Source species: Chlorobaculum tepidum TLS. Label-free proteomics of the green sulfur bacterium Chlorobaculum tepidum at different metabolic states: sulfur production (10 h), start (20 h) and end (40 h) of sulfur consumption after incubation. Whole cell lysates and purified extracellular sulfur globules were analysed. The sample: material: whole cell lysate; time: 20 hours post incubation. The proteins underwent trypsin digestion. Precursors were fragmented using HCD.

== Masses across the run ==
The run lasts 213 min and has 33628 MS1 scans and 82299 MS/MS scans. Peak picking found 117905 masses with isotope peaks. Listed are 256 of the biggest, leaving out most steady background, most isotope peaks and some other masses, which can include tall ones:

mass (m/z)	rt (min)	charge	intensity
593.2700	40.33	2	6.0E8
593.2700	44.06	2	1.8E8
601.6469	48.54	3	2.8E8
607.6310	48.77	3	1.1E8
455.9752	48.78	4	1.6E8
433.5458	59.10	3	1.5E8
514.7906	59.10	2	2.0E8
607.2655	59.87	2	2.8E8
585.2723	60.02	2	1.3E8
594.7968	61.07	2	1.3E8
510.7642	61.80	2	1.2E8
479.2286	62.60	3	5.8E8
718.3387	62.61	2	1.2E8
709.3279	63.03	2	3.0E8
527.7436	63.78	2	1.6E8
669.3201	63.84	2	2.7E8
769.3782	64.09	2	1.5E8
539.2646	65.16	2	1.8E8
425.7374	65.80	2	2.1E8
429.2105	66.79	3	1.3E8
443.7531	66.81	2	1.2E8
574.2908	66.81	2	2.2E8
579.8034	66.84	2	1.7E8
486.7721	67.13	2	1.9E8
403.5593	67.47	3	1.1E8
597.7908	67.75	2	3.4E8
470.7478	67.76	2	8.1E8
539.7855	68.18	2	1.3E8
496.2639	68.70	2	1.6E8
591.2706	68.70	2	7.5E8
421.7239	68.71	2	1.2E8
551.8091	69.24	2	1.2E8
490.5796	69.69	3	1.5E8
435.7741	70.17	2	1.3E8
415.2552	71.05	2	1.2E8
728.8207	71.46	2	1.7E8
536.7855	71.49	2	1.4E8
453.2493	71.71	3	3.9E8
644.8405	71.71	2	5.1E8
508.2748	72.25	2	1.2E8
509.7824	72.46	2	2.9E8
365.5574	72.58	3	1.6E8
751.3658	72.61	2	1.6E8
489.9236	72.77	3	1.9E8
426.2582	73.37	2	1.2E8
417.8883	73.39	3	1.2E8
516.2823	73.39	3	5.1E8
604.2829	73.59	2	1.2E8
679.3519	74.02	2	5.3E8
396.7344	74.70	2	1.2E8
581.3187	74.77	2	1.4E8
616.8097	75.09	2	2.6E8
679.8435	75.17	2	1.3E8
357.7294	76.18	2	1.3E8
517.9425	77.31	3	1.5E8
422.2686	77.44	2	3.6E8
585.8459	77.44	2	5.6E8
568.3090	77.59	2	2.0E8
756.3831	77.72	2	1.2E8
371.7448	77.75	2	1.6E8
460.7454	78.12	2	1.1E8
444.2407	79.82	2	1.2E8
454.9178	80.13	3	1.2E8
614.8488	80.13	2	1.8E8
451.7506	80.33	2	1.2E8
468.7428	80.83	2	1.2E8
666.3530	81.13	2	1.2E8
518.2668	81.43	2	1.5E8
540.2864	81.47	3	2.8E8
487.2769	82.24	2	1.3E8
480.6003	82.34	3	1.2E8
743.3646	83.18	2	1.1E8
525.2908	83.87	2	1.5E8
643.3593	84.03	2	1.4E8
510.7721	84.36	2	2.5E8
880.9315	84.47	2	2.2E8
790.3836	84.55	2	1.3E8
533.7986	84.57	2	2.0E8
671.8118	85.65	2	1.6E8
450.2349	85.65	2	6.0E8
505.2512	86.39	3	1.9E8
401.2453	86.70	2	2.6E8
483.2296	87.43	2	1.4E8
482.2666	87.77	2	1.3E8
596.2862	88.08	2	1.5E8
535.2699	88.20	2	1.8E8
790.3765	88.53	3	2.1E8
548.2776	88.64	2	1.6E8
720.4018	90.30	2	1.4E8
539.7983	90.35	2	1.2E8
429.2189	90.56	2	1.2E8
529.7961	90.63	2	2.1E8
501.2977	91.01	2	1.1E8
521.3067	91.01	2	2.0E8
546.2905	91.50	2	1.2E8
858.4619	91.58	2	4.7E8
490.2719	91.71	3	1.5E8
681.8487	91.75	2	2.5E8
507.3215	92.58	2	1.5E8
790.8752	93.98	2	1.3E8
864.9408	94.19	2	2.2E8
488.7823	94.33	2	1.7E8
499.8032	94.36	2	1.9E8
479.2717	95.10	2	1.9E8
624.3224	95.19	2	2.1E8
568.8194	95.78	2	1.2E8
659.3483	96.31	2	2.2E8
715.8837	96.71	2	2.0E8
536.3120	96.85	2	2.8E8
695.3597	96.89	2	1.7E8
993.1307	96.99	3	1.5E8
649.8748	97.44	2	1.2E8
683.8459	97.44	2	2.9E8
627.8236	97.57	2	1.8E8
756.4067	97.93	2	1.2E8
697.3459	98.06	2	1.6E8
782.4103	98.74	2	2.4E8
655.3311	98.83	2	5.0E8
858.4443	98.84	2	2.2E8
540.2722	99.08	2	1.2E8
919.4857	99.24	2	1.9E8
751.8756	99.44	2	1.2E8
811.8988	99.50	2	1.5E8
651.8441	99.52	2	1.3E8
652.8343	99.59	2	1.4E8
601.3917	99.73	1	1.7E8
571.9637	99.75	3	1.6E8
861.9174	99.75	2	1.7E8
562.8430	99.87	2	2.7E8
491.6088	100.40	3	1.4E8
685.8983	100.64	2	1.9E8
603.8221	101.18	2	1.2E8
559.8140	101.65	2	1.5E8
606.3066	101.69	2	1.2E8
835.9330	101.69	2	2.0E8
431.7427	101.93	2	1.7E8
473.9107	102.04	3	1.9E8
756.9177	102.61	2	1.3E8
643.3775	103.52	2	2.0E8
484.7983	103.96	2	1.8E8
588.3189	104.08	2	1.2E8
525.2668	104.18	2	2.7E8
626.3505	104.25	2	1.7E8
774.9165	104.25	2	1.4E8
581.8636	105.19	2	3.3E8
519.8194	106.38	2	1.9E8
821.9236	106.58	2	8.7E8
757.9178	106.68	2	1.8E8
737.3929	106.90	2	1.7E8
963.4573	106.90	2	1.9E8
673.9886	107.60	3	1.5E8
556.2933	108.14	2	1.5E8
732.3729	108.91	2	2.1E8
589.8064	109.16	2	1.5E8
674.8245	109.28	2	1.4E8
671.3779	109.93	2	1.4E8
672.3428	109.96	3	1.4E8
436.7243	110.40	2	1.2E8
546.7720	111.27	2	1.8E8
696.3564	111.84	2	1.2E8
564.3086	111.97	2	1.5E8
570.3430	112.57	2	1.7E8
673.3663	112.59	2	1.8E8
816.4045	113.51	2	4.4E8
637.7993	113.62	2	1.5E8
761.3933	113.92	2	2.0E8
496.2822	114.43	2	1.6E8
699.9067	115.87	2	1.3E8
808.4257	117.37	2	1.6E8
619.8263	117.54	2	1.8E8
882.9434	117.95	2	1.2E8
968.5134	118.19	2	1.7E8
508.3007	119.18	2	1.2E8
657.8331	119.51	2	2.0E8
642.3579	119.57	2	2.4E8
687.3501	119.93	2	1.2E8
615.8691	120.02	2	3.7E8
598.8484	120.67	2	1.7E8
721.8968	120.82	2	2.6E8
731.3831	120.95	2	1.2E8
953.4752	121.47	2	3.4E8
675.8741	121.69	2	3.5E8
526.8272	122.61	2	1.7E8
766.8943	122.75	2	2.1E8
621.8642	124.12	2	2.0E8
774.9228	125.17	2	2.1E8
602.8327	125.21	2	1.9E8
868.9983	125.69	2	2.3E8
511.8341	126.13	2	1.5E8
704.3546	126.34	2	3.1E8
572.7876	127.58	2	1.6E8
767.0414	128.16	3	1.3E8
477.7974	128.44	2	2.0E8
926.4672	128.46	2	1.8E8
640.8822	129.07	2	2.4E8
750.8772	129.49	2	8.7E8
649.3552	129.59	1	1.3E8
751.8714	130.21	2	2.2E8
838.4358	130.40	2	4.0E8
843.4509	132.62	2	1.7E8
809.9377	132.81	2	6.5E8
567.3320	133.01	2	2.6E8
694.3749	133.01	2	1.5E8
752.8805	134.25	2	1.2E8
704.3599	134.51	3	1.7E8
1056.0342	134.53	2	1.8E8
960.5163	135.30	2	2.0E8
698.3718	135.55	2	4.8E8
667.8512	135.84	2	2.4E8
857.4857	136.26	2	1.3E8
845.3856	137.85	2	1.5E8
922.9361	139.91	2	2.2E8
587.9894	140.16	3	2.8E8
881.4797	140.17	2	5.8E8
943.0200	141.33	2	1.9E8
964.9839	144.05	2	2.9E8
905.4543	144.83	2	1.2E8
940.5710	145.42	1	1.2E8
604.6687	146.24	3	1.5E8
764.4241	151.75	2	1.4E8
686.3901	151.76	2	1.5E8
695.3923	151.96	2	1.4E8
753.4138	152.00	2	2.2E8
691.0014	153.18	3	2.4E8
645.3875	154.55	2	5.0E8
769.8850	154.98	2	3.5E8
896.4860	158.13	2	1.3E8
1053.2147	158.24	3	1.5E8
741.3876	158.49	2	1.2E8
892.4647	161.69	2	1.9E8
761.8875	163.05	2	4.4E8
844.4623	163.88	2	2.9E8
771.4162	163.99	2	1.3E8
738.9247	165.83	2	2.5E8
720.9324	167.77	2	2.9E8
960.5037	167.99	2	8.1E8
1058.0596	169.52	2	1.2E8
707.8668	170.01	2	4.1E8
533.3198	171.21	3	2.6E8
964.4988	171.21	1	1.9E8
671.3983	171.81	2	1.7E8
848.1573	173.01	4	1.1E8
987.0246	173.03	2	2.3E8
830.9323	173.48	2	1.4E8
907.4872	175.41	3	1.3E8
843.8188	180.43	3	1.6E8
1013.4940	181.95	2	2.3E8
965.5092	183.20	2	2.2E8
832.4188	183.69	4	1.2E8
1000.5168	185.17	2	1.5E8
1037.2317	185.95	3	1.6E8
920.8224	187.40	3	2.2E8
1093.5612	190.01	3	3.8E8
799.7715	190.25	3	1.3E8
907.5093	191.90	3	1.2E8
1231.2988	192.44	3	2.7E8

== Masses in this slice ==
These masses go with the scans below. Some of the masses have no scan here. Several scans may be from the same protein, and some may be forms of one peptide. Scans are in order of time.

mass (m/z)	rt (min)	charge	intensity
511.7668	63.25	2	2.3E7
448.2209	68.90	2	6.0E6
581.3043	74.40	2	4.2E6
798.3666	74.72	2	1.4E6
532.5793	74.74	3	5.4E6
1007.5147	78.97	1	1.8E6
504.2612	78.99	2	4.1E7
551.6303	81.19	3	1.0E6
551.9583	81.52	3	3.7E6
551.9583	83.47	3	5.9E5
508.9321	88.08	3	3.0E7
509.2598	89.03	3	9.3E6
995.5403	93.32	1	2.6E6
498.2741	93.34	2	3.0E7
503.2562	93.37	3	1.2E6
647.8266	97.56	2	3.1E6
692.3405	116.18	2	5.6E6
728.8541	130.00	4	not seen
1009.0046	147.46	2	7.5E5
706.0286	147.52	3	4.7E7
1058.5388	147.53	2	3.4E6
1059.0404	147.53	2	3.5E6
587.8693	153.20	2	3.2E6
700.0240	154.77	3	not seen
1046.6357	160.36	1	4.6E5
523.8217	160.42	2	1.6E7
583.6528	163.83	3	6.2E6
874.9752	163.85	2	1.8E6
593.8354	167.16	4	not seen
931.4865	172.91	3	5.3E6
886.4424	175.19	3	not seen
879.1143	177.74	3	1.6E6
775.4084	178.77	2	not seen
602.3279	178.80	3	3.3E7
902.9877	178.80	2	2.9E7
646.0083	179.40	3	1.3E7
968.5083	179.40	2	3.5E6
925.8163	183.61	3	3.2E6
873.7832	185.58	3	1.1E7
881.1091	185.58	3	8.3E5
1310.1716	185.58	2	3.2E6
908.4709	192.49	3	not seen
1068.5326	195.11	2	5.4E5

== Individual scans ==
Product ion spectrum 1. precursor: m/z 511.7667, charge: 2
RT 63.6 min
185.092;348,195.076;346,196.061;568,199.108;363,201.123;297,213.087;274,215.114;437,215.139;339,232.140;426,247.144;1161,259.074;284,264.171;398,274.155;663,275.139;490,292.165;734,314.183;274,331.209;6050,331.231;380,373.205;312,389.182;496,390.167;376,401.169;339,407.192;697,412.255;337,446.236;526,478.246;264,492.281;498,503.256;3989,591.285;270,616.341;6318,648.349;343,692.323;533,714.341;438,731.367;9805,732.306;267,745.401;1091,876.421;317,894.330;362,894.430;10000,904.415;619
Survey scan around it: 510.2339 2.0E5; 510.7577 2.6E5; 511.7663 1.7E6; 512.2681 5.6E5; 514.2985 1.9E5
Best match: KYDLGDVGR
Reliability: 0.99
Source protein: DNA-directed RNA polymerase subunit beta (rpoB, Q8KG15)
Explained peaks:
y8 894.430
y7 731.367
y6 616.341
y3 331.209
y5 503.256
b2 292.165
b3 407.192
b2-H2O 274.155
b6 692.323
y4 446.236
b3-H2O 389.182
b2-NH3 275.139
y7-NH3 714.341
y2-NH3 215.114
y2 232.140
a2 264.171
b3-NH3 390.167
internal-DLGD 401.169
y8-H2O 876.421
y3-NH3 314.183

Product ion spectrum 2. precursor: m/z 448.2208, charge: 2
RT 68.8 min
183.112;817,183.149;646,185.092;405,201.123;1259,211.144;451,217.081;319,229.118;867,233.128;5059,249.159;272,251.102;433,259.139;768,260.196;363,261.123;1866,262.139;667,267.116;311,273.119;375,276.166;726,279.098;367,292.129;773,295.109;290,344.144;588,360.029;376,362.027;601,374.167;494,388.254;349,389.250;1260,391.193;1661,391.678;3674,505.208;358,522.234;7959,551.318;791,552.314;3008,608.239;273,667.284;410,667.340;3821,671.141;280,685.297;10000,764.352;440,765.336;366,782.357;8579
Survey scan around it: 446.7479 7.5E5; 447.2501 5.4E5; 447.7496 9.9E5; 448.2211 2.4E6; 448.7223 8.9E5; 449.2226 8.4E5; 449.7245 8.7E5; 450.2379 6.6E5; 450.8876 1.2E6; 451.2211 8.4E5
Best match: IPYMTDR
Reliability: 0.99
Source protein: DNA-directed RNA polymerase subunit beta (rpoB, Q8KG15)
Explained peaks:
y5 685.297
y6 782.357
y4 522.234
internal-PY-CO 233.128
y6++ 391.678
internal-PY 261.123
y3 391.193
a2 183.149
y3-NH3 374.167
b2 211.144
y5-H2O 667.284
y2-NH3 273.119
y4-NH3 505.208
internal-TD 217.081
internal-YM-CO 267.116
internal-YM 295.109
internal-PYMTD 608.239
Apparently also in the isolation window: LDDYLTR [z=2] - b2 229.118, y2 276.166, b3 344.144, y3 389.250, y4 552.314, y5 667.340

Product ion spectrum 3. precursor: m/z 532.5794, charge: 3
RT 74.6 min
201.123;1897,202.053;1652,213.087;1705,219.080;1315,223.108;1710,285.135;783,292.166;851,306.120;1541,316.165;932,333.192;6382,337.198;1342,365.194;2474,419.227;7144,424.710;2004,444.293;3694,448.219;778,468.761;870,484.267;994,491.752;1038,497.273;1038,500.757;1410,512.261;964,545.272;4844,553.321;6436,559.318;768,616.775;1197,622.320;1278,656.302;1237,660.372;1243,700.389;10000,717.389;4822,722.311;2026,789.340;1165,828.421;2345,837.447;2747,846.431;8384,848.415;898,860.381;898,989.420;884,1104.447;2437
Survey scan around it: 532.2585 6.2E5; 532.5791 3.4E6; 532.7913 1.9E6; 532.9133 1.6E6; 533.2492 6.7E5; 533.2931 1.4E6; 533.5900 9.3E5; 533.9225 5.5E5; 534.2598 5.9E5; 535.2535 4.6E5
Best match: LSYKDEADEPDWK
Reliability: 0.99
Source protein: DNA-directed RNA polymerase subunit beta (rpoB, Q8KG15)
Explained peaks:
y2 333.192
y4 545.272
y9 1104.447
b2 201.123
y5-H2O 656.302
y10++ 616.775
y6 789.340
y2-NH3 316.165
y7 860.381
y8 989.420
y3 448.219

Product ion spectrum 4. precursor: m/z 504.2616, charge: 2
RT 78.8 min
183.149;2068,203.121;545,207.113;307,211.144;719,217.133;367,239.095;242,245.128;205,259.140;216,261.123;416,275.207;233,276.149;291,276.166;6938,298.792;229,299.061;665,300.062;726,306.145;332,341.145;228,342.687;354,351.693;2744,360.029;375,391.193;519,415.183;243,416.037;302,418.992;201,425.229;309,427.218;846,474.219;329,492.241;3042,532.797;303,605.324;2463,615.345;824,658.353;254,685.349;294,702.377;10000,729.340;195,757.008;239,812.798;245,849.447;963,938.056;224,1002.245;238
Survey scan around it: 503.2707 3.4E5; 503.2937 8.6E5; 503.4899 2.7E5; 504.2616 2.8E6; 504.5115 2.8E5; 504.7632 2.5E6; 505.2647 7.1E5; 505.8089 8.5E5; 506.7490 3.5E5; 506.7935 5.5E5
Best match: SAFPITDTR
Reliability: 0.99
Source protein: DNA-directed RNA polymerase subunit beta (rpoB, Q8KG15)
Explained peaks:
y6 702.377
y2 276.166
y4 492.241
y6++ 351.693
y5 605.324
internal-PI-CO 183.149
y7 849.447
internal-PITD 427.218
internal-PI 211.144
y3 391.193
internal-FP-CO 217.133
y6-H2O++ 342.687
b3 306.145
y7++ 425.229
y6-NH3 685.349
y2-NH3 259.140
internal-FP 245.128

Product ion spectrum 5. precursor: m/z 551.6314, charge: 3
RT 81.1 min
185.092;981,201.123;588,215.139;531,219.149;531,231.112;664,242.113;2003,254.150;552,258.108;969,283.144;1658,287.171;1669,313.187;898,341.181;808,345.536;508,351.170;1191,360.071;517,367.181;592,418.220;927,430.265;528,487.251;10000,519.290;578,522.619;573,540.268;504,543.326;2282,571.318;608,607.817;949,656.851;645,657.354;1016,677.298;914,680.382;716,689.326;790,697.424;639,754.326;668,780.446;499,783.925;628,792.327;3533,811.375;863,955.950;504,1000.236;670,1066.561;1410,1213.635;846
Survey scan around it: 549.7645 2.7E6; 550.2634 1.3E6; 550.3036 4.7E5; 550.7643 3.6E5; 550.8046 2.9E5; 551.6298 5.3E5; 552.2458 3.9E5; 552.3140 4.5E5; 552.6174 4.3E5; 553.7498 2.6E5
Best match: SPGVVFSEAVHPNGKK
Reliability: 0.90
Source protein: DNA-directed RNA polymerase subunit beta (rpoB, Q8KG15)
Explained peaks:
y5 543.326
b3 242.113
y10 1066.561
y12++ isotope 657.354
b2 185.092
a4 313.187
y11 1213.635
b4 341.181
y6 680.382
y12++ 656.851
y15+++ 522.619
internal-PGV 254.150

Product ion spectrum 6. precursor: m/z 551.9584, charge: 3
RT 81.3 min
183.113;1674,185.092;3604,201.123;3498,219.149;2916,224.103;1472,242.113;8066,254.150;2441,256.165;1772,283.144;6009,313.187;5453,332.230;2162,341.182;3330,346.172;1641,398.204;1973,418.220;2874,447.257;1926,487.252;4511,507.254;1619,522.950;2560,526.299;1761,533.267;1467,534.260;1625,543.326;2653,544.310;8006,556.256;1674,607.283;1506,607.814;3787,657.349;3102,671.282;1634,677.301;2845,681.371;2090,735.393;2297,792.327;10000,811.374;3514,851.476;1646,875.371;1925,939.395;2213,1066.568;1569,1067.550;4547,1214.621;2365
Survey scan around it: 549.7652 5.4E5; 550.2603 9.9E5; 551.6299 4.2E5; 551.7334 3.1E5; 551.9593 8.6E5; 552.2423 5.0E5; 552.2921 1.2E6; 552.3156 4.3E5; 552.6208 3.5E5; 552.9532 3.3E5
Against scan 5, the neutral mass is about 0.98 Da heavier. The peaks in common include that scan's b2, b3 and b4. Moved by the same mass, divided by the ion's charge: scan 5's y5 to 544.310, y6 to 681.371, y10 to 1067.550, y11 to 1214.621, y12++ to 657.349.
Best match: SPGVVFSEAVHPN[Deamidated]GKK
Reliability: 0.98
Source protein: DNA-directed RNA polymerase subunit beta (rpoB, Q8KG15)
Explained peaks:
b3 242.113
y5 544.310
a4 313.187
y10 1067.550
y11++ 607.814
b2 185.092
b4 341.182
y12++ 657.349
y15+++ 522.950
internal-PGV 254.150
y11 1214.621
y14++ 735.393
y3 332.230
y6 681.371
internal-PN[Deamidated]GK 398.204
y4 447.257
internal-GVV 256.165
y8 851.476
b3-H2O 224.103

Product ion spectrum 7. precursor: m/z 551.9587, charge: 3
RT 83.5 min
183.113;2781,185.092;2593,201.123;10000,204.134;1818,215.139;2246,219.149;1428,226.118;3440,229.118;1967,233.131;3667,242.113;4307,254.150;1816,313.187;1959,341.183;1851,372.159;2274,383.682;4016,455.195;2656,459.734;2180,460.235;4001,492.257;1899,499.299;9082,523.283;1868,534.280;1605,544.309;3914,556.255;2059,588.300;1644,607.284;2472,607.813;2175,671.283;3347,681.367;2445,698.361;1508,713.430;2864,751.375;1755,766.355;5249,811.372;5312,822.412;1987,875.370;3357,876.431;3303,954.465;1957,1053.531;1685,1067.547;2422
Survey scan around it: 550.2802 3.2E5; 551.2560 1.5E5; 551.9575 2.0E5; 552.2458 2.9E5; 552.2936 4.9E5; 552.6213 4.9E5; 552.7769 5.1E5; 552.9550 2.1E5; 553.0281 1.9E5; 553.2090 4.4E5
Same precursor as scan 6, but 2 min later. Recurring here: that scan's b2, b3, b4, y5, y6, y10 and y11++.
Best match: SPGVVFSEAVHPN[Deamidated]GKK
Reliability: 0.70
Source protein: DNA-directed RNA polymerase subunit beta (rpoB, Q8KG15), if the peptide is right
Explained peaks:
b3 242.113
y5 544.309
b2 185.092
y6 681.367
y10 1067.547
y11++ 607.813
a4 313.187
b4 341.183
y10++ 534.280
y13-NH3++ 698.361

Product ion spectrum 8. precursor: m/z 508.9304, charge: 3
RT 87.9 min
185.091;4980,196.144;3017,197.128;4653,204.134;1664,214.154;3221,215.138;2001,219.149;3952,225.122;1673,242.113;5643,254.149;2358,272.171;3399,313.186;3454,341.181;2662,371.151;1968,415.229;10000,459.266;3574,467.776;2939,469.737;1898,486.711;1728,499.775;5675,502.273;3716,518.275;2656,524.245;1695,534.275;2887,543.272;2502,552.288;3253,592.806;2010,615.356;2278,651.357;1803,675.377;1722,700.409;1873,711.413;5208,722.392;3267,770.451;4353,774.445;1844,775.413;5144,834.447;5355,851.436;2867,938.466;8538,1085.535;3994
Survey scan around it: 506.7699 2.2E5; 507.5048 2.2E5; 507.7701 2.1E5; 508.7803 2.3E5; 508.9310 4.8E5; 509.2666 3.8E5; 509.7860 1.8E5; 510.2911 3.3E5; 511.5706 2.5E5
Relative to scan 5, the neutral mass is about 128.10 Da lighter. Shared peaks include that scan's b2, b3 and b4. Shifted by that mass, divided by the ion's charge: scan 5's y5 to 415.229 (y4 here), y6 to 552.288 (y5 here), y10 to 938.466 (y9 here), y11 to 1085.535 (y10 here), y12++ to 592.806 (y11++ here).
Best match: SPGVVFSEAVHPNGK
Reliability: 0.99
Source protein: DNA-directed RNA polymerase subunit beta (rpoB, Q8KG15)
Explained peaks:
y4 415.229
y9 938.466
b3 242.113
b2 185.091
y10 1085.535
a4 313.186
y7 722.392
y5 552.288
y8 851.436
b4 341.181
y10++ 543.272
internal-PGV 254.149
y11++ 592.806
y9++ 469.737
y6 651.357
y2 204.134

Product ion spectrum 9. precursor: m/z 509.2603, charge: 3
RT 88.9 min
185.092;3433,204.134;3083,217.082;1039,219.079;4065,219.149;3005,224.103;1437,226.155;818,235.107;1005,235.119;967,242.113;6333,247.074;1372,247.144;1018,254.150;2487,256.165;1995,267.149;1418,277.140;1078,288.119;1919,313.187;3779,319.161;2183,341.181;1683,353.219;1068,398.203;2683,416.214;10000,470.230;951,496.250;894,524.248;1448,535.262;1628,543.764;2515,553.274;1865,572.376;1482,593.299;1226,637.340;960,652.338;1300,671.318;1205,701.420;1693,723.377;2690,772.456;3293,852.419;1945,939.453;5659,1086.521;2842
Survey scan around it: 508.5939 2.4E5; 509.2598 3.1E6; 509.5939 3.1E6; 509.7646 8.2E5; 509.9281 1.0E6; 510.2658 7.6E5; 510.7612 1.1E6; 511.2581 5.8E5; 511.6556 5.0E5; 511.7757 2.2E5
Compared with scan 8, this peptide measures about 0.99 Da heavier. The peaks in common include scan 8's b2, b3, b4 and y2. Moved by the same mass: that scan's y4 to 416.214, y5 to 553.274, y6 to 652.338, y7 to 723.377, y8 to 852.419.
Best match: SPGVVFSEAVHPN[Deamidated]GK
Reliability: 0.99
Source protein: DNA-directed RNA polymerase subunit beta (rpoB, Q8KG15)
Explained peaks:
y4 416.214
b3 242.113
y9 939.453
a4 313.187
b2 185.092
y2 204.134
internal-VF-CO 219.149
y10 1086.521
y7 723.377
y4-H2O 398.203
y10++ 543.764
internal-PGV 254.150
y3 319.161
internal-GVV 256.165
y8 852.419
internal-SEA 288.119
y5 553.274
b4 341.181
b3-H2O 224.103
y6 652.338
y11++ 593.299
y5++ 277.140
internal-PGVV 353.219
internal-SE 217.082
internal-VF 247.144
internal-FS 235.107
internal-HP 235.119
y9++ 470.230

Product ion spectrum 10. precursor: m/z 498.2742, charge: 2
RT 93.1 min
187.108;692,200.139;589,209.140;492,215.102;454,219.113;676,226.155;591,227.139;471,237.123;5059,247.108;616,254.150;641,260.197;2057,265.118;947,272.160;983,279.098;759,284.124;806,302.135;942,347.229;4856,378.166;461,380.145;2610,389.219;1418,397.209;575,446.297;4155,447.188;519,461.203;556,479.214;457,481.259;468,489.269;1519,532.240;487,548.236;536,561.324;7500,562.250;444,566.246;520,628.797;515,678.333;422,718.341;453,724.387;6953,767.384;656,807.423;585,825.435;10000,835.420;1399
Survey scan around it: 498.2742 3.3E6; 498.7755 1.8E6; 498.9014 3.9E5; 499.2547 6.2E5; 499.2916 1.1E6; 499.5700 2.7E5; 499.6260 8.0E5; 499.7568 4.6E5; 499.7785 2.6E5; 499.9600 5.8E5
Best match: GLTYDVSLK
Reliability: 0.99
Source protein: DNA-directed RNA polymerase subunit beta (rpoB, Q8KG15)
Explained peaks:
y7 825.435
y5 561.324
y6 724.387
internal-TY-CO 237.123
y3 347.229
y4 446.297
internal-TYD 380.145
y2 260.197
precursor-H2O++ 489.269
b3 272.160
internal-TY 265.118
internal-DVS 302.135
internal-DVS-H2O 284.124
internal-YD 279.098
internal-VS 187.108
b3-H2O 254.150
internal-TY-H2O 247.108
y7-H2O 807.423
b5-H2O 532.240
internal-YDV 378.166
internal-TYDV 479.214
internal-DV 215.102
b7-H2O 718.341

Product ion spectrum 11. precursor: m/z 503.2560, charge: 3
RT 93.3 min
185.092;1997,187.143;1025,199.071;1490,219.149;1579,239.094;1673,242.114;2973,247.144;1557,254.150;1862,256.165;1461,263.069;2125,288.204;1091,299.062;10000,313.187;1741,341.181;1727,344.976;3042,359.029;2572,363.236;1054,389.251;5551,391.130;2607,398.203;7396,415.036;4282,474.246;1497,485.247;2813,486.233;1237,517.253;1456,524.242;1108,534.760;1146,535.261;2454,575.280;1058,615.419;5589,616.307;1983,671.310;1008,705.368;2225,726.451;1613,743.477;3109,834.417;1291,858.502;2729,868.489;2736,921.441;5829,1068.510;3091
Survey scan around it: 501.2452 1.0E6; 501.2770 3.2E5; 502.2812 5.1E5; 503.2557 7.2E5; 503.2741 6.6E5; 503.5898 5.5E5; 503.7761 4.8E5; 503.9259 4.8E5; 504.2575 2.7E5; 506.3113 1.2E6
Relative to scan 8, the neutral mass is about 17.02 Da lighter. Shared peaks include that scan's b2, b3 and b4. Moved by the same mass: that scan's y4 to 398.203, y5 to 535.261, y7 to 705.368, y8 to 834.417, y9 to 921.441.
Best match: SPGVVFSEAVHPN[Ammonia-loss]GK
Reliability: 0.70
Source protein: DNA-directed RNA polymerase subunit beta (rpoB, Q8KG15), if the peptide is right
Explained peaks:
y4 398.203
y9 921.441
y10 1068.510
b3 242.114
y5 535.261
y7 705.368
b2 185.092
internal-PGV 254.150
a4 313.187
b4 341.181
y14+++ 474.246
internal-GVV 256.165
y8 834.417
y10++ 534.760

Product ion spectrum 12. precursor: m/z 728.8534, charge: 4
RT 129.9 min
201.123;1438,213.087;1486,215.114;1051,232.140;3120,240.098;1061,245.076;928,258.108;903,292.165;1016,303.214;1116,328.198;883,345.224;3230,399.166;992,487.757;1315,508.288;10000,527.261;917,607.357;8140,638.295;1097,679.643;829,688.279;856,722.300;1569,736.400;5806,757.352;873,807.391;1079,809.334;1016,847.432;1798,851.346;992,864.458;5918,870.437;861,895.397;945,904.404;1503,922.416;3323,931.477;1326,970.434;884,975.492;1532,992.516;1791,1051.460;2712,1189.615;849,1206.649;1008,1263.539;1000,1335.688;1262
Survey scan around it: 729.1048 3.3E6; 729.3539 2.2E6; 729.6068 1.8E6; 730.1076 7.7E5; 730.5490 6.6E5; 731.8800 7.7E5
Best match: LSYKDEADEPDWKETIQQEVYLGR
Reliability: 0.99
Source protein: DNA-directed RNA polymerase subunit beta (rpoB, Q8KG15)
Explained peaks:
y4 508.288
y5 607.357
y7 864.458
y6 736.400
b8 922.416
y3 345.224
y2 232.140
b9 1051.460
y7-NH3 847.432
y8 992.516
y8-NH3 975.492
b15++ 904.404
internal-PD 213.087
b2 201.123
y15++ 931.477
y8-H2O++ 487.757
y11 1335.688
b7 807.391
internal-QE-H2O 240.098
y2-NH3 215.114
internal-YK 292.165
y10 1206.649
b11 1263.539
internal-PDW 399.166
b15-H2O++ 895.397
internal-DE 245.076
internal-PDWK 527.261
internal-QE 258.108
y3-NH3 328.198
internal-PDWKET 757.352
y10-NH3 1189.615

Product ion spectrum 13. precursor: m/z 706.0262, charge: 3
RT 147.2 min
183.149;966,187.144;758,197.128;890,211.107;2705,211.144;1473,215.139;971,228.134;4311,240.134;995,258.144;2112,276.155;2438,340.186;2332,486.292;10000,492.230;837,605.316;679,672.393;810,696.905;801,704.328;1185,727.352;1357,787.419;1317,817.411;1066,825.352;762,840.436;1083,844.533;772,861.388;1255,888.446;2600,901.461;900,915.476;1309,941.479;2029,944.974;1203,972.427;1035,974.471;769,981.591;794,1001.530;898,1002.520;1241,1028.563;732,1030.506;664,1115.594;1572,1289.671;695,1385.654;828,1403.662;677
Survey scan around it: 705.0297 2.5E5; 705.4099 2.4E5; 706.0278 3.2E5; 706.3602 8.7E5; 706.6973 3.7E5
Best match: VQLDSFHNFIQDSVPLEK
Reliability: 0.99
Source protein: DNA-directed RNA polymerase subunit beta (rpoB, Q8KG15)
Explained peaks:
y4 486.292
b2 228.134
b2-NH3 211.107
y2 276.155
internal-PLE 340.186
y2-H2O 258.144
internal-PL 211.144
y7 787.419
y8 915.476
y16++ 944.974
internal-PL-CO 183.149
internal-VP 197.128
y6 672.393
y9 1028.563
y11 1289.671

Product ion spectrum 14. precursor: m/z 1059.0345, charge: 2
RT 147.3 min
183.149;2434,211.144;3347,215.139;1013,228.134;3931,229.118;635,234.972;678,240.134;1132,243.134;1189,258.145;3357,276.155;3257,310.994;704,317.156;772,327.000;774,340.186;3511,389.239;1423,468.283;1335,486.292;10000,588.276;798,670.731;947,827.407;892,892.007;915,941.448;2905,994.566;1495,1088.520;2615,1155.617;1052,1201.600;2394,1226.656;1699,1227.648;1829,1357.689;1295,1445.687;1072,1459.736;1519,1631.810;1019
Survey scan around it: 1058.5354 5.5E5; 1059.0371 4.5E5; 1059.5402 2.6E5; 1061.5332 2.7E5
Best match: VQLDSFHNFIQ[Deamidated]DSVPLEK
Reliability: 0.45
Competing matches: VQLDSFHNFIQDSVPLEK via the M+1 peak - 0.40
The extra dalton could be deamidation or an isotope peak.
Source protein: DNA-directed RNA polymerase subunit beta (rpoB, Q8KG15)
Explained peaks (top candidate):
y4 486.292
b2 228.134
internal-PLE 340.186
y2-H2O 258.145
internal-PL 211.144
y2 276.155
b8 941.448
b9 1088.520
internal-PL-CO 183.149
b10 1201.600
y3 389.239
y4-H2O 468.283
internal-IQ[Deamidated] 243.134
b12 1445.687
internal-IQ[Deamidated]-CO 215.139
b7 827.407
internal-LD 229.118

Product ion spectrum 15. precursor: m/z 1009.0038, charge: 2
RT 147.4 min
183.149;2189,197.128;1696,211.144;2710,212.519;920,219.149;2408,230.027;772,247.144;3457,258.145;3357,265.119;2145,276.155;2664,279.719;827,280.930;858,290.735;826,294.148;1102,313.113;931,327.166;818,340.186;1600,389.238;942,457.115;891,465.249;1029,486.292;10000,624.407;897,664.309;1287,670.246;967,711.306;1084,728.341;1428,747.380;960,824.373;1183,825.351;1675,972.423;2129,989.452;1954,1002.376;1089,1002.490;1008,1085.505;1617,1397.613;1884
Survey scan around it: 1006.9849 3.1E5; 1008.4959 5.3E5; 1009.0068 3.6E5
Best match: QLDSFHNFIQDSVPLEK
Reliability: 0.90
Source protein: DNA-directed RNA polymerase subunit beta (rpoB, Q8KG15)
Explained peaks:
y4 486.292
y2-H2O 258.145
internal-PL 211.144
y2 276.155
internal-PL-CO 183.149
b8-NH3 972.423
b8 989.452
internal-VP 197.128
b7-NH3 825.351
b9-NH3 1085.505
internal-PLE 340.186
b6 728.341
b11-H2O++ 664.309
b7-H2O 824.373
b6-NH3 711.306
y3 389.238

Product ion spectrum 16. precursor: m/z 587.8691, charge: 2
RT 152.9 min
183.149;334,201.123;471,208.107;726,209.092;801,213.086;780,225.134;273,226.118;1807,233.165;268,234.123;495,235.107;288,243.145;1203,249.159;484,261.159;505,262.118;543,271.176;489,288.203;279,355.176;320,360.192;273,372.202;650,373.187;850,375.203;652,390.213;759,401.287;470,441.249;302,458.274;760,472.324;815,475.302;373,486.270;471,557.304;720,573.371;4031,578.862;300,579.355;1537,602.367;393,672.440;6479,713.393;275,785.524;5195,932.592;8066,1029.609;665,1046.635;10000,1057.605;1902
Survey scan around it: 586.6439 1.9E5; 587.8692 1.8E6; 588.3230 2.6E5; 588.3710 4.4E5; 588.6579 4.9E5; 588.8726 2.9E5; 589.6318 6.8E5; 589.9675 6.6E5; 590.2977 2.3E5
Best match: KNFLVTALLR
Reliability: 0.99
Source protein: DNA-directed RNA polymerase subunit beta (rpoB, Q8KG15)
Explained peaks:
y9 1046.635
y8 932.592
y6 672.440
y7 785.524
y5 573.371
b2-NH3 226.118
precursor-NH3++ 579.355
b2 243.145
b3-NH3 373.187
y4 472.324
b3 390.213
y9-NH3 1029.609
internal-NFL 375.203
b3-H2O 372.202
internal-NF 262.118
internal-FL 261.159
internal-NF-CO 234.123
y2-NH3 271.176
internal-VT 201.123
b4-NH3 486.270
y3 401.287
b5 602.367
precursor-H2O++ 578.862
y2 288.203
b2-H2O 225.134
internal-FL-CO 233.165

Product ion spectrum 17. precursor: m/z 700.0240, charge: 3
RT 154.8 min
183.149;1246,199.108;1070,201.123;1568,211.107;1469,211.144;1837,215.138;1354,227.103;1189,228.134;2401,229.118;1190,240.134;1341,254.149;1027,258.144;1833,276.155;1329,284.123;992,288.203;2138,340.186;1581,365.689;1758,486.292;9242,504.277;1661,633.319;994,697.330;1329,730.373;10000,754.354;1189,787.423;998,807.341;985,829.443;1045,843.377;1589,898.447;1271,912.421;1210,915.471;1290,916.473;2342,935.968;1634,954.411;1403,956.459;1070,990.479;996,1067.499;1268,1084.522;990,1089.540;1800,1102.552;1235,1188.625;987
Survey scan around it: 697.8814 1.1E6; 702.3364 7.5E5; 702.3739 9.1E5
Best match: VQLD[Dehydrated]SFHNFIQDSVPLEK
Reliability: 0.25
Competing matches: VQLDS[Dehydrated]FHNFIQDSVPLEK - 0.15
The doubt is over which residue is modified.
Source protein: DNA-directed RNA polymerase subunit beta (rpoB, Q8KG15), if the peptide is right
Explained peaks (top candidate):
y4 486.292
b2 228.134
y2-H2O 258.144
y16++ 935.968
internal-PLE 340.186
b2-NH3 211.107
y2 276.155
y8 915.471
y8-NH3 898.447
y7 787.423

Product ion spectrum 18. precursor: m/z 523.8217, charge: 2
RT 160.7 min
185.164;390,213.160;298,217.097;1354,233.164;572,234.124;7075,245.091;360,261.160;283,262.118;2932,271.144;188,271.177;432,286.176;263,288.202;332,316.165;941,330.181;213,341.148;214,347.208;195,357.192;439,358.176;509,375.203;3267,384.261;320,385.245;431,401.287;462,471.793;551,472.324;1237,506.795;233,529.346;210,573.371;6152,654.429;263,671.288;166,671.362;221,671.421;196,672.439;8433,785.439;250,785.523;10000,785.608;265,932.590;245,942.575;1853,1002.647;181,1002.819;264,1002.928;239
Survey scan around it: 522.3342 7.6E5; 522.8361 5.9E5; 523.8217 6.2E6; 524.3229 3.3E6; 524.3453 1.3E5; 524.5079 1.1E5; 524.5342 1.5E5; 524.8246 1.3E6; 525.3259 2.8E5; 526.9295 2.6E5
Against scan 16, the neutral mass is about 128.09 Da lighter. Recurring here: scan 16's y2, y3, y4, y5, y6, y7 and y8. Shifted by that mass: scan 16's b3 to 262.118 (b2 here).
Best match: NFLVTALLR
Reliability: 0.99
Source protein: DNA-directed RNA polymerase subunit beta (rpoB, Q8KG15)
Explained peaks:
y7 785.523
y6 672.439
a2 234.124
y5 573.371
b3 375.203
b2 262.118
y4 472.324
internal-FL-CO 233.164
b3-NH3 358.176
y3 401.287
b3-H2O 357.192
y2-NH3 271.177
internal-LVTA 385.245
internal-LV-CO 185.164
b2-NH3 245.091
y2 288.202
y3-NH3 384.261
internal-LV 213.160
internal-FL 261.160
y6-H2O 654.429
internal-TAL 286.176
y8 932.590
a3 347.208

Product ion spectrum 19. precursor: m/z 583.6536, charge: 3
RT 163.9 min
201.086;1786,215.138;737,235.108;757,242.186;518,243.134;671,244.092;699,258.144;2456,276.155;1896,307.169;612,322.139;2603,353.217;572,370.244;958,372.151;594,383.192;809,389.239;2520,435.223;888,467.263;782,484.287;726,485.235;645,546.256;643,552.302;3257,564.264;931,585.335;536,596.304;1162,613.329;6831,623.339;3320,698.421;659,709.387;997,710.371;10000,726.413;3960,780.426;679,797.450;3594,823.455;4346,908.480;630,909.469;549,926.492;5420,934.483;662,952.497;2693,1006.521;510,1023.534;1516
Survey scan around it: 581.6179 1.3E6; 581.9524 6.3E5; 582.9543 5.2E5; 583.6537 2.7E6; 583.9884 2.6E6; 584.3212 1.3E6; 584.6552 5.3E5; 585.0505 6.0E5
Best match: KLQNELAELSAYLEK
Reliability: 0.99
Source protein: DNA-directed RNA polymerase subunit beta (rpoB, Q8KG15)
Explained peaks:
y6 710.371
b5 613.329
b8 926.492
y7 823.455
b6 726.413
b7 797.450
y5 623.339
y4 552.302
y8 952.497
internal-SAY 322.139
y3 389.239
y2-H2O 258.144
y2 276.155
internal-AE 201.086
y9 1023.534
b5-NH3 596.304
b6-NH3 709.387
b3 370.244
internal-LSAY 435.223
b4-NH3 467.263
internal-AY 235.108
internal-EL-CO 215.138
b4 484.287
internal-NE 244.092
b7-NH3 780.426
internal-EL 243.134
y8-H2O 934.483
a6 698.421
internal-LQNE 485.235
b8-H2O 908.480
b5++ 307.169
internal-QNE 372.151
b3-NH3 353.217
b8-NH3 909.469
a5 585.335
b2 242.186

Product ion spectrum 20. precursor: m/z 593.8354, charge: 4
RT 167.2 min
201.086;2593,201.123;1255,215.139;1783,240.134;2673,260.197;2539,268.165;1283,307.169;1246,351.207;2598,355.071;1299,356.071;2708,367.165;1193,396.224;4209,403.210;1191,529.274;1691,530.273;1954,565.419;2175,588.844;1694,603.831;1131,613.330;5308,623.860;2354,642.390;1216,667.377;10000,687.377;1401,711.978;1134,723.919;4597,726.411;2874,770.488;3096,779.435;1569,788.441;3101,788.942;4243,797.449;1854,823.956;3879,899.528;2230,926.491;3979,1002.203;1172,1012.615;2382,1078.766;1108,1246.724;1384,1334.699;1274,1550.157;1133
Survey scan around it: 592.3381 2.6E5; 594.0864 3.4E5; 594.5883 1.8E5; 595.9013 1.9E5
Compared with scan 19, the neutral mass is about 623.37 Da heavier. The peaks in common include that scan's b5, b5++, b6, b7 and b8. Moved by the same mass: scan 19's y2 to 899.528 (y7 here), y3 to 1012.615 (y8 here), y5 to 1246.724 (y10 here).
Best match: KLQNELAELSAYLEKRPELK
Reliability: 0.99
Source protein: DNA-directed RNA polymerase subunit beta (rpoB, Q8KG15)
Explained peaks:
y11++ 667.377
b5 613.330
y12++ 723.919
y13++ isotope 788.942
b8 926.491
y14++ 823.956
y13++ 788.441
y6 770.488
b6 726.411
internal-AE 201.086
y2 260.197
y8 1012.615
y10++ 623.860
y7 899.528
b7 797.449
b7-H2O 779.435
y10 1246.724
internal-LS 201.123
b5++ 307.169
y5 642.390

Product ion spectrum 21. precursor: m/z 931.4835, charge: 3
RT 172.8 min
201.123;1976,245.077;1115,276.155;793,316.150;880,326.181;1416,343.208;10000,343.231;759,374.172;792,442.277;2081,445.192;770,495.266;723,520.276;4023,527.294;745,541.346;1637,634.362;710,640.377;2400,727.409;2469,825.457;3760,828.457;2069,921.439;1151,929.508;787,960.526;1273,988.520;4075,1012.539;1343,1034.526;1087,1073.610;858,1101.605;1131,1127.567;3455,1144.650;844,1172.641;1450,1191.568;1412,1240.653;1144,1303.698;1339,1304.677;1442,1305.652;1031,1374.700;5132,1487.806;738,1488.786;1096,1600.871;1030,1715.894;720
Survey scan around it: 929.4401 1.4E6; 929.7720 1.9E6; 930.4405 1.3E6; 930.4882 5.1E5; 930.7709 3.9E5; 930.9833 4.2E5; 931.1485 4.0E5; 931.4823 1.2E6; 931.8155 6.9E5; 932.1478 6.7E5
Best match: REQLLGQYLASDIIDM[Oxidation]TTGEVVPAR via the M+1 peak
Reliability: 0.99
Source protein: DNA-directed RNA polymerase subunit beta (rpoB, Q8KG15)
Explained peaks:
y3 343.208
b12 1374.700
b8 988.520
b7 825.457
y11-CH4SO 1127.567
y7 727.409
b5 640.377
y4 442.277
y8 828.457
y5 541.346
b10 1172.641
y3-NH3 326.181
y11 1191.568
y10-CH4SO 1012.539
a8 960.526
y12-CH4SO 1240.653
b9 1101.605
b14 1600.871
internal-SDI 316.150
a9 1073.610
a10 1144.650
y9 929.508
b4 527.294
b15 1715.894

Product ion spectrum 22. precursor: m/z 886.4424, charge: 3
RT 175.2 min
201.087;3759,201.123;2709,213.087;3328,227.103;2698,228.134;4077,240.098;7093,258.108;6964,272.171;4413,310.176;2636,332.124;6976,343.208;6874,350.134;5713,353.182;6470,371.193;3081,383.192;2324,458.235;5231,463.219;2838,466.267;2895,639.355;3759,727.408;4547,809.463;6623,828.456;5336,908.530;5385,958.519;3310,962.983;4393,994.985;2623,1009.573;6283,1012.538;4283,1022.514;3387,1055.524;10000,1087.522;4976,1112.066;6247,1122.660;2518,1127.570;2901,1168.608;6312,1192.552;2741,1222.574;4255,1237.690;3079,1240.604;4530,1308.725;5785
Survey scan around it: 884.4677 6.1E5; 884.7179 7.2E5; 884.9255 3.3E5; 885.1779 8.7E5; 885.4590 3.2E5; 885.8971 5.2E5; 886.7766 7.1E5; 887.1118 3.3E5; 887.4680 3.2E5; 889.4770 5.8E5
Best match: EQLLGQYLASDIIDM[Oxidation]TTGEVVPAR plus a sodium ion in place of a proton (+21.982 Da), site not determined
Reliability: 0.40
Source protein: DNA-directed RNA polymerase subunit beta (rpoB, Q8KG15), if the peptide is right
Explained peaks:
y20-CH4SO++ 1055.524
b2-H2O 240.098
b2 258.108
y3 343.208
b3-H2O 353.182
y8 828.456
y20++ 1087.522
y7 727.408
y18-CH4SO++ 962.983
y10-CH4SO 1012.538
b11-H2O 1222.574
b3 371.193
y11-CH4SO 1127.570
b4-H2O 466.267
y18++ 994.985

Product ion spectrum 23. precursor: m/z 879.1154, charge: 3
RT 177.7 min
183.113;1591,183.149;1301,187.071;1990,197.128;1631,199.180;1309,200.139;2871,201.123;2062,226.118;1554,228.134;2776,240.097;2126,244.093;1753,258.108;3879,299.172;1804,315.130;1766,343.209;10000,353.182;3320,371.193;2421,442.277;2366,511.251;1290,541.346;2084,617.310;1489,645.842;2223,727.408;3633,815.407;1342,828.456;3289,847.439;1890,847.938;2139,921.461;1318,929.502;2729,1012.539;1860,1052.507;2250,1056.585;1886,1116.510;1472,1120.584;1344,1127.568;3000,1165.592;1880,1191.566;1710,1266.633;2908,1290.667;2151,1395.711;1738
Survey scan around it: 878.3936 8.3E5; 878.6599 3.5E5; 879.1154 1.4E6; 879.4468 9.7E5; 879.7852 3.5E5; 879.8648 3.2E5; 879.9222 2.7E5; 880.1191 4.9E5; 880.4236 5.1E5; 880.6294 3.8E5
Best match: EQLLGQYLASDIIDM[Oxidation]TTGEVVPAR
Reliability: 0.90
Source protein: DNA-directed RNA polymerase subunit beta (rpoB, Q8KG15)
Explained peaks:
y3 343.209
b2 258.108
y7 727.408
b3-H2O 353.182
y8 828.456
y11-CH4SO 1127.568
y9 929.502
b3 371.193
y4 442.277
b2-H2O 240.097
y5 541.346
internal-GE 187.071
y10-CH4SO 1012.539
internal-LGQ 299.172
y11 1191.566
internal-VP 197.128

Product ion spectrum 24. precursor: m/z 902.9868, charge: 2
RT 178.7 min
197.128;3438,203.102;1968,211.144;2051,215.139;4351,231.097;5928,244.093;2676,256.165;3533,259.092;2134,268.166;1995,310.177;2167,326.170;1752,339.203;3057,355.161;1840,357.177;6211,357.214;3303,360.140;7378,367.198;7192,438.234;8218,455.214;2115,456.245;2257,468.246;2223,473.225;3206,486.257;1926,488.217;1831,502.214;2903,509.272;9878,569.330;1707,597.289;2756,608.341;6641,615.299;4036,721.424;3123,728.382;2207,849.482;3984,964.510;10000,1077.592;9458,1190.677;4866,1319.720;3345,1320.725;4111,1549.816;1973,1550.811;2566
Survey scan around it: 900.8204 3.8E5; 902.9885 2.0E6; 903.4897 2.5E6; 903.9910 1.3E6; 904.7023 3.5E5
Best match: AAITEEIIDQIVAAGYK
Reliability: 0.99
Source protein: DNA-directed RNA polymerase subunit beta (rpoB, Q8KG15)
Explained peaks:
y9 964.510
y5 509.272
y10 1077.592
y4 438.234
internal-TEE 360.140
y3 367.198
y6 608.341
internal-IDQ 357.177
internal-TE 231.097
y11 1190.677
internal-IT 215.139
y12 isotope 1320.725
b6 615.299
y8 849.482
b3 256.165
internal-IT-H2O 197.128
y12 1319.720
b4 357.214
internal-ITEE 473.225
y7 721.424
b4-H2O 339.203
b6-H2O 597.289
internal-DQ 244.093
y14 isotope 1550.811
internal-DQIV 456.245
b5-H2O 468.246
b7 728.382
y2 310.177
internal-EE 259.092
y14 1549.816
internal-TE-CO 203.102
b5 486.257

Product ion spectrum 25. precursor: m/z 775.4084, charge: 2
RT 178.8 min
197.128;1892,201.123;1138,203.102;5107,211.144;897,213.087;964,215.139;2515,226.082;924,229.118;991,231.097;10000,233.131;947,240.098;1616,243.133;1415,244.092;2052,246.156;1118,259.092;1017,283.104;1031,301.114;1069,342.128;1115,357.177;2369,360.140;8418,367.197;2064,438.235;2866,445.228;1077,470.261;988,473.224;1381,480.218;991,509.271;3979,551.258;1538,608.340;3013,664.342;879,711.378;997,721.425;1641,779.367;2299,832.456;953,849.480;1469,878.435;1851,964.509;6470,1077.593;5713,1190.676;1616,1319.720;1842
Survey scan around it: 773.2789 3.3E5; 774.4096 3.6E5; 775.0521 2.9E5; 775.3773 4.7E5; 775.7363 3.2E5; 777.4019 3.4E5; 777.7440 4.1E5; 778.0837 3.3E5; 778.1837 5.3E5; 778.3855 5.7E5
Relative to scan 24, the neutral mass is about 255.16 Da lighter. The peaks in common include scan 24's y5, y6, y7, y8, y9, y10, y11 and y12. Moved by the same mass: scan 24's b5 to 231.097 (b2 here), b6 to 360.140 (b3 here), b7 to 473.224 (b4 here).
Best match: TEEIIDQIVAAGYK
Reliability: 0.99
Source protein: DNA-directed RNA polymerase subunit beta (rpoB, Q8KG15)
Explained peaks:
b2 231.097
b3 360.140
y9 964.509
y10 1077.593
a2 203.102
y5 509.271
y6 608.340
y4 438.235
internal-EI-CO 215.139
internal-IDQ 357.177
y3 367.197
internal-DQ 244.092
y12 1319.720
y7 721.425
y11 1190.676
y8 849.480
internal-EI 243.133
b4 473.224
internal-ID-CO 201.123
b3-H2O 342.128
a4 445.228
internal-EE 259.092
internal-ID 229.118
internal-IIDQ 470.261
b2-H2O 213.087
y8-NH3 832.456

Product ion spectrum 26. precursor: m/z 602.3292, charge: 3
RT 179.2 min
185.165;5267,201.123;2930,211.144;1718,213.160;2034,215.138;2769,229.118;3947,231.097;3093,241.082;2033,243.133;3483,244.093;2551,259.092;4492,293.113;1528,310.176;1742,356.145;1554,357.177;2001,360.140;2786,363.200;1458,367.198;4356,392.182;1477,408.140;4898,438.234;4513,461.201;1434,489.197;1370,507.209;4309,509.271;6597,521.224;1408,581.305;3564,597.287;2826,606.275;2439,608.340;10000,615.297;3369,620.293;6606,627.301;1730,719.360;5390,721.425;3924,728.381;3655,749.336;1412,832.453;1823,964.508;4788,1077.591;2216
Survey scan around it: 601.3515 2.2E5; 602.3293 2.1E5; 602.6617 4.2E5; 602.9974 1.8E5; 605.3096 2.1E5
The same neutral mass as scan 24, in a different charge state. Recurring here: scan 24's y2, y3, y4, y5, y6, y7, y9 and y10.
Best match: AAITEEIIDQIVAAGYK
Reliability: 0.99
Source protein: DNA-directed RNA polymerase subunit beta (rpoB, Q8KG15)
Explained peaks:
y6 608.340
y5 509.271
y9 964.508
y4 438.234
y3 367.198
y7 721.425
b7 728.381
b6 615.297
b6-H2O 597.287
internal-TEE 360.140
y10 1077.591
internal-IDQ 357.177
y8-NH3 832.453
y2 310.176

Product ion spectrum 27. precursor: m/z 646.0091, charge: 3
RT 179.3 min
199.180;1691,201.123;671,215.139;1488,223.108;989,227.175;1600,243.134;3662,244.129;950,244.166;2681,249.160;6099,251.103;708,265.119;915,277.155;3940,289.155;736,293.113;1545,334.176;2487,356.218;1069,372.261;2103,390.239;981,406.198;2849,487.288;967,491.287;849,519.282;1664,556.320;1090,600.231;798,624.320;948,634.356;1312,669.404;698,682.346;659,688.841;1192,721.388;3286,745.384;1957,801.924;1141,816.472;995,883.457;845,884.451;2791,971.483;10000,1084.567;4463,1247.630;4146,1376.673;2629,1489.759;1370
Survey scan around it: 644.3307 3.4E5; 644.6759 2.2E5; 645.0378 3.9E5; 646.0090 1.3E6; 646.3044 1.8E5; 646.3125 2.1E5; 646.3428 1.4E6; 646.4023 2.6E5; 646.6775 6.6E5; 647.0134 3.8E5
Best match: GLYLLEYISYSFDKPK
Reliability: 0.99
Source protein: DNA-directed RNA polymerase subunit beta (rpoB, Q8KG15)
Explained peaks:
y8 971.483
internal-LY-CO 249.160
y9 1084.567
y10 1247.630
internal-LY 277.155
internal-LE 243.134
y6 721.388
internal-LEY 406.198
y7 884.451
y2 244.166
y11 1376.673
b3 334.176
y3 372.261
y12++ 745.384
internal-LL-CO 199.180
internal-YLLE 519.282
internal-LL 227.175
internal-EY 293.113
internal-LE-CO 215.139
y12 1489.759
y5 634.356
y11++ 688.841
y13++ 801.924
internal-LLE 356.218
internal-SY-CO 223.108
internal-LYL 390.239
y4 487.288
internal-DK 244.129
y10++ 624.320
internal-EY-CO 265.119
y14++ 883.457
internal-SY 251.103
internal-IS 201.123

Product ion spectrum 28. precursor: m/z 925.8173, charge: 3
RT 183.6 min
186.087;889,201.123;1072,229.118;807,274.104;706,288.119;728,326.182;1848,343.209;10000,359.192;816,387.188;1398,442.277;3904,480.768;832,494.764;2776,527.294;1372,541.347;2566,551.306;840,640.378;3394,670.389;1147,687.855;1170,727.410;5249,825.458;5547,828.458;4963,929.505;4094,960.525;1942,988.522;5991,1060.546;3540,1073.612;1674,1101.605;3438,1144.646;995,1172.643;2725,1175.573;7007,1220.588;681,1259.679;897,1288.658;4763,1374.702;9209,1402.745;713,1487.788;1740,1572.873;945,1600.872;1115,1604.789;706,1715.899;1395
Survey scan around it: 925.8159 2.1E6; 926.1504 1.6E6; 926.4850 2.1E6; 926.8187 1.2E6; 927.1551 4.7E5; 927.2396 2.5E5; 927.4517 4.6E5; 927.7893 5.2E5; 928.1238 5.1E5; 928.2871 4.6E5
Against scan 23, this peptide measures about 140.11 Da heavier. Recurring here: that scan's y3, y4, y5, y7, y8 and y9.
Best match: REQLLGQYLASDIIDMTTGEVVPAR
Reliability: 0.99
Source protein: DNA-directed RNA polymerase subunit beta (rpoB, Q8KG15)
Explained peaks:
y3 343.209
b12 1374.702
y11 1175.573
b8 988.522
b7 825.458
y7 727.410
y8 828.458
y12 1288.658
y9 929.505
y4 442.277
y10 1060.546
b9 1101.605
b5 640.378
b8++ 494.764
b10 1172.643
y5 541.347
a8 960.525
y3-NH3 326.182
b13 1487.788
a9 1073.612
internal-LASD 387.188
b15 1715.899
b4 527.294
b12++ 687.855
y6 670.389
b14 1600.872
internal-DI-CO 201.123
a10 1144.646
a14 1572.873
b11 1259.679
internal-GQ 186.087
b9++ 551.306
internal-DI 229.118
internal-TGE 288.119
internal-ASD 274.104

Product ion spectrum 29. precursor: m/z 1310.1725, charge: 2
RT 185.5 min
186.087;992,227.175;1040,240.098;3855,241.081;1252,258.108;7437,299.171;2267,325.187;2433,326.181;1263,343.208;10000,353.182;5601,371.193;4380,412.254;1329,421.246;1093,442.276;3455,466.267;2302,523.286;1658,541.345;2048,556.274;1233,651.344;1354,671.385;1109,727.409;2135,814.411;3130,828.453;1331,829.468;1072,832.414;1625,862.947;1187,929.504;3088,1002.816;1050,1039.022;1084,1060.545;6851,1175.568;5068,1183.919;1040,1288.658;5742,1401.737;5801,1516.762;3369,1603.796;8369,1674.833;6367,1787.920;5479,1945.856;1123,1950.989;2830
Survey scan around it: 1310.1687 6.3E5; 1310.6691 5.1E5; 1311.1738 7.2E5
Relative to scan 23, the neutral mass is about 15.99 Da lighter. The peaks in common include scan 23's b2, b3, y3, y4, y5, y7, y8 and y9. Shifted by that mass: that scan's y11 to 1175.568.
Best match: EQLLGQYLASDIIDMTTGEVVPAR
Reliability: 0.99
Source protein: DNA-directed RNA polymerase subunit beta (rpoB, Q8KG15)
Explained peaks:
y3 343.208
y15 1603.796
b2 258.108
y10 1060.545
y16 1674.833
y13 1401.737
y12 1288.658
b3-H2O 353.182
y17 1787.920
y11 1175.568
b3 371.193
b2-H2O 240.098
y4 442.276
y14 1516.762
b7-H2O 814.411
y9 929.504
y18 1950.989
b4-H2O 466.267
internal-LGQ 299.171
y7 727.409
y5 541.345
b5-H2O 523.286
b7 832.414
b6-H2O 651.344
y8 828.453
internal-QLLG 412.254
y3-NH3 326.181
b2-NH3 241.081
internal-LL 227.175
internal-GQ 186.087

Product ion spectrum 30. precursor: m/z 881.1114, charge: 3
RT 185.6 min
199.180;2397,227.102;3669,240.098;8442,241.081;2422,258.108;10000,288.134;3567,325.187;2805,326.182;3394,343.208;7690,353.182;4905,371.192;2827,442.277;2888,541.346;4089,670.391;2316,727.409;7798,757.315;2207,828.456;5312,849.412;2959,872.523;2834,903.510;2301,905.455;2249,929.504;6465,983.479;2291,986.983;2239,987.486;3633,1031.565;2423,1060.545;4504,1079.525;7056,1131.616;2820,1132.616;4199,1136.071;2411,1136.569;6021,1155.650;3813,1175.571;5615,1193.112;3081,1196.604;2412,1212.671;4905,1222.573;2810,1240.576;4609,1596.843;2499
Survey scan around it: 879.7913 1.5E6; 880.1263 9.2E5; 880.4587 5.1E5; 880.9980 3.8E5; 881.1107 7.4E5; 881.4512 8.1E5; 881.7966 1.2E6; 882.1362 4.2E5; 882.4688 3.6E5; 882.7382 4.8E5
Compared with scan 29, the neutral mass is about 21.98 Da heavier. Shared peaks include that scan's y3, y4, y5, y7, y8, y9, y10 and y11.
Best match: EQLLGQYLASDIIDMTTGEVVPAR with a sodium ion in place of a proton (+21.982 Da) (unlocalised)
Reliability: 0.90
Source protein: DNA-directed RNA polymerase subunit beta (rpoB, Q8KG15)
Explained peaks:
b2 258.108
b2-H2O 240.098
y7 727.409
y3 343.208
y20++ 1079.525
y9 929.504
y21++ isotope 1136.569
y11 1175.571
y8 828.456
b3-H2O 353.182
b11 1240.576
y10 1060.545
y5 541.346
y18++ isotope 987.486
y3-NH3 326.182
y4 442.277
b3 371.192
b11-H2O 1222.573
b2-NH3 241.081
y21++ 1136.071
y6 670.391
y17++ 905.455
y18++ 986.983

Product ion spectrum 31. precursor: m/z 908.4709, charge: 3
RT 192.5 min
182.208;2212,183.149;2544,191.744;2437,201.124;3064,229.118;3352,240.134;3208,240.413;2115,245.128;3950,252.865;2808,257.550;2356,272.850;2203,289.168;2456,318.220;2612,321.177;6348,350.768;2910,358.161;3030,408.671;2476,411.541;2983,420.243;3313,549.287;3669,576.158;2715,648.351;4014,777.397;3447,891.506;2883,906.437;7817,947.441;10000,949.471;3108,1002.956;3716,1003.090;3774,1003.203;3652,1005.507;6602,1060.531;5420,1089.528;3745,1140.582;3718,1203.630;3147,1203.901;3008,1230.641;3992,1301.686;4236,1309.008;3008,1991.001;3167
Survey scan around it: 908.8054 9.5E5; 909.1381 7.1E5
Best match: AIGFAKDEDILGLFDLVEEVEVSSK
Reliability: 0.90
Source protein: DNA-directed RNA polymerase subunit beta (rpoB, Q8KG15)
Explained peaks:
b9 947.441
y8 906.437
y9 1005.507
y3 321.177
b10 1060.531
y6 648.351
b12 1230.641
y5 549.287
y7 777.397
y4 420.243
internal-EDI 358.161

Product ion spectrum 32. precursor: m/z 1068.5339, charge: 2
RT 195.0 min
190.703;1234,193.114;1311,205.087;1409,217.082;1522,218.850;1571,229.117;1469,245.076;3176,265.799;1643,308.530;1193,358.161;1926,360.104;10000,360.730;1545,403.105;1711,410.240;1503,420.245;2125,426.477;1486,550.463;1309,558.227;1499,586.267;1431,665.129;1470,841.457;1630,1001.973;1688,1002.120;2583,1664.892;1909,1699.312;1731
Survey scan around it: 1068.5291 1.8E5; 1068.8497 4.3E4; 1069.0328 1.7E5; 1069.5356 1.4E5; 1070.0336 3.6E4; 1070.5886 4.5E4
Best match: DEDILGLFDLVEEVEVSSK
Reliability: 0.60
Source protein: DNA-directed RNA polymerase subunit beta (rpoB, Q8KG15), if the peptide is right
Explained peaks:
b3 360.104
b2 245.076
y4 420.245
internal-EDI 358.161
a2 217.082
b5 586.267

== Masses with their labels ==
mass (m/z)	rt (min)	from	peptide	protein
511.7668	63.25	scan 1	KYDLGDVGR	rpoB
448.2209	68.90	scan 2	IPYMTDR	rpoB
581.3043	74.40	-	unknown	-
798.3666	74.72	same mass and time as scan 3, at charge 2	LSYKDEADEPDWK	rpoB
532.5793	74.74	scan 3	LSYKDEADEPDWK	rpoB
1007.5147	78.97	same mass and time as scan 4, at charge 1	SAFPITDTR	rpoB
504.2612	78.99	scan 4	SAFPITDTR	rpoB
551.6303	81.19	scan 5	SPGVVFSEAVHPNGKK	rpoB
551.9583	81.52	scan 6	SPGVVFSEAVHPN[Deamidated]GKK	rpoB
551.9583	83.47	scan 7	SPGVVFSEAVHPN[Deamidated]GKK (uncertain)	rpoB, if the peptide is right
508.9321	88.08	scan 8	SPGVVFSEAVHPNGK	rpoB
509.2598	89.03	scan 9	SPGVVFSEAVHPN[Deamidated]GK	rpoB
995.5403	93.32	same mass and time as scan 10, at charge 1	GLTYDVSLK	rpoB
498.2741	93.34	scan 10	GLTYDVSLK	rpoB
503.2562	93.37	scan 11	SPGVVFSEAVHPN[Ammonia-loss]GK (uncertain)	rpoB, if the peptide is right
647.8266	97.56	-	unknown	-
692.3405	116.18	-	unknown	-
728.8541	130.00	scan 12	LSYKDEADEPDWKETIQQEVYLGR	rpoB
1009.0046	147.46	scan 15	QLDSFHNFIQDSVPLEK	rpoB
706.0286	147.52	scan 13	VQLDSFHNFIQDSVPLEK	rpoB
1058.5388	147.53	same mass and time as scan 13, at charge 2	VQLDSFHNFIQDSVPLEK	rpoB
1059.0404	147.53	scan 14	VQLDSFHNFIQ[Deamidated]DSVPLEK (uncertain)	rpoB
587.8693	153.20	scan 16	KNFLVTALLR	rpoB
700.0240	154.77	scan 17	VQLD[Dehydrated]SFHNFIQDSVPLEK (only a guess)	rpoB, if the peptide is right
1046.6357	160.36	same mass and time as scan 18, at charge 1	NFLVTALLR	rpoB
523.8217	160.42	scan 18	NFLVTALLR	rpoB
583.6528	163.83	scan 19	KLQNELAELSAYLEK	rpoB
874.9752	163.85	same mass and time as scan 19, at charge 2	KLQNELAELSAYLEK	rpoB
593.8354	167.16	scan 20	KLQNELAELSAYLEKRPELK	rpoB
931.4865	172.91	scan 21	REQLLGQYLASDIIDM[Oxidation]TTGEVVPAR via the M+1 peak	rpoB
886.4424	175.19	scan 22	EQLLGQYLASDIIDM[Oxidation]TTGEVVPAR plus a sodium ion in place of a proton (+21.982 Da), site not determined (only a guess)	rpoB, if the peptide is right
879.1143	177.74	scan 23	EQLLGQYLASDIIDM[Oxidation]TTGEVVPAR	rpoB
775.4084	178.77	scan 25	TEEIIDQIVAAGYK	rpoB
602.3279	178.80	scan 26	AAITEEIIDQIVAAGYK	rpoB
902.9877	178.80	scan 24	AAITEEIIDQIVAAGYK	rpoB
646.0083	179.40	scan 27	GLYLLEYISYSFDKPK	rpoB
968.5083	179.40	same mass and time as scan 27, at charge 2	GLYLLEYISYSFDKPK	rpoB
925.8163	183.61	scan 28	REQLLGQYLASDIIDMTTGEVVPAR	rpoB
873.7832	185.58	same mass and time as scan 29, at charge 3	EQLLGQYLASDIIDMTTGEVVPAR	rpoB
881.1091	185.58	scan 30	EQLLGQYLASDIIDMTTGEVVPAR with a sodium ion in place of a proton (+21.982 Da); the site is not settled	rpoB
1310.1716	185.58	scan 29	EQLLGQYLASDIIDMTTGEVVPAR	rpoB
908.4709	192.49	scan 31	AIGFAKDEDILGLFDLVEEVEVSSK	rpoB
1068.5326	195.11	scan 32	DEDILGLFDLVEEVEVSSK (uncertain)	rpoB, if the peptide is right

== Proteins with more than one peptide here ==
- Scans 1, 2, 3, 4, 5, 6, 8, 9, 10, 12, 13, 14, 15, 16, 18, 19, 20, 21, 23, 24, 25, 26, 27, 28, 29, 30 and 31: 20 peptides of DNA-directed RNA polymerase subunit beta (rpoB, Q8KG15). These scans cover residues 29-46, 58-82, 92-100, 105-135, 154-169, 201-235, 239-280, 346-354 and 360-379 of its 1303 residues. Scans 7, 11, 17, 22 and 32 may belong here too.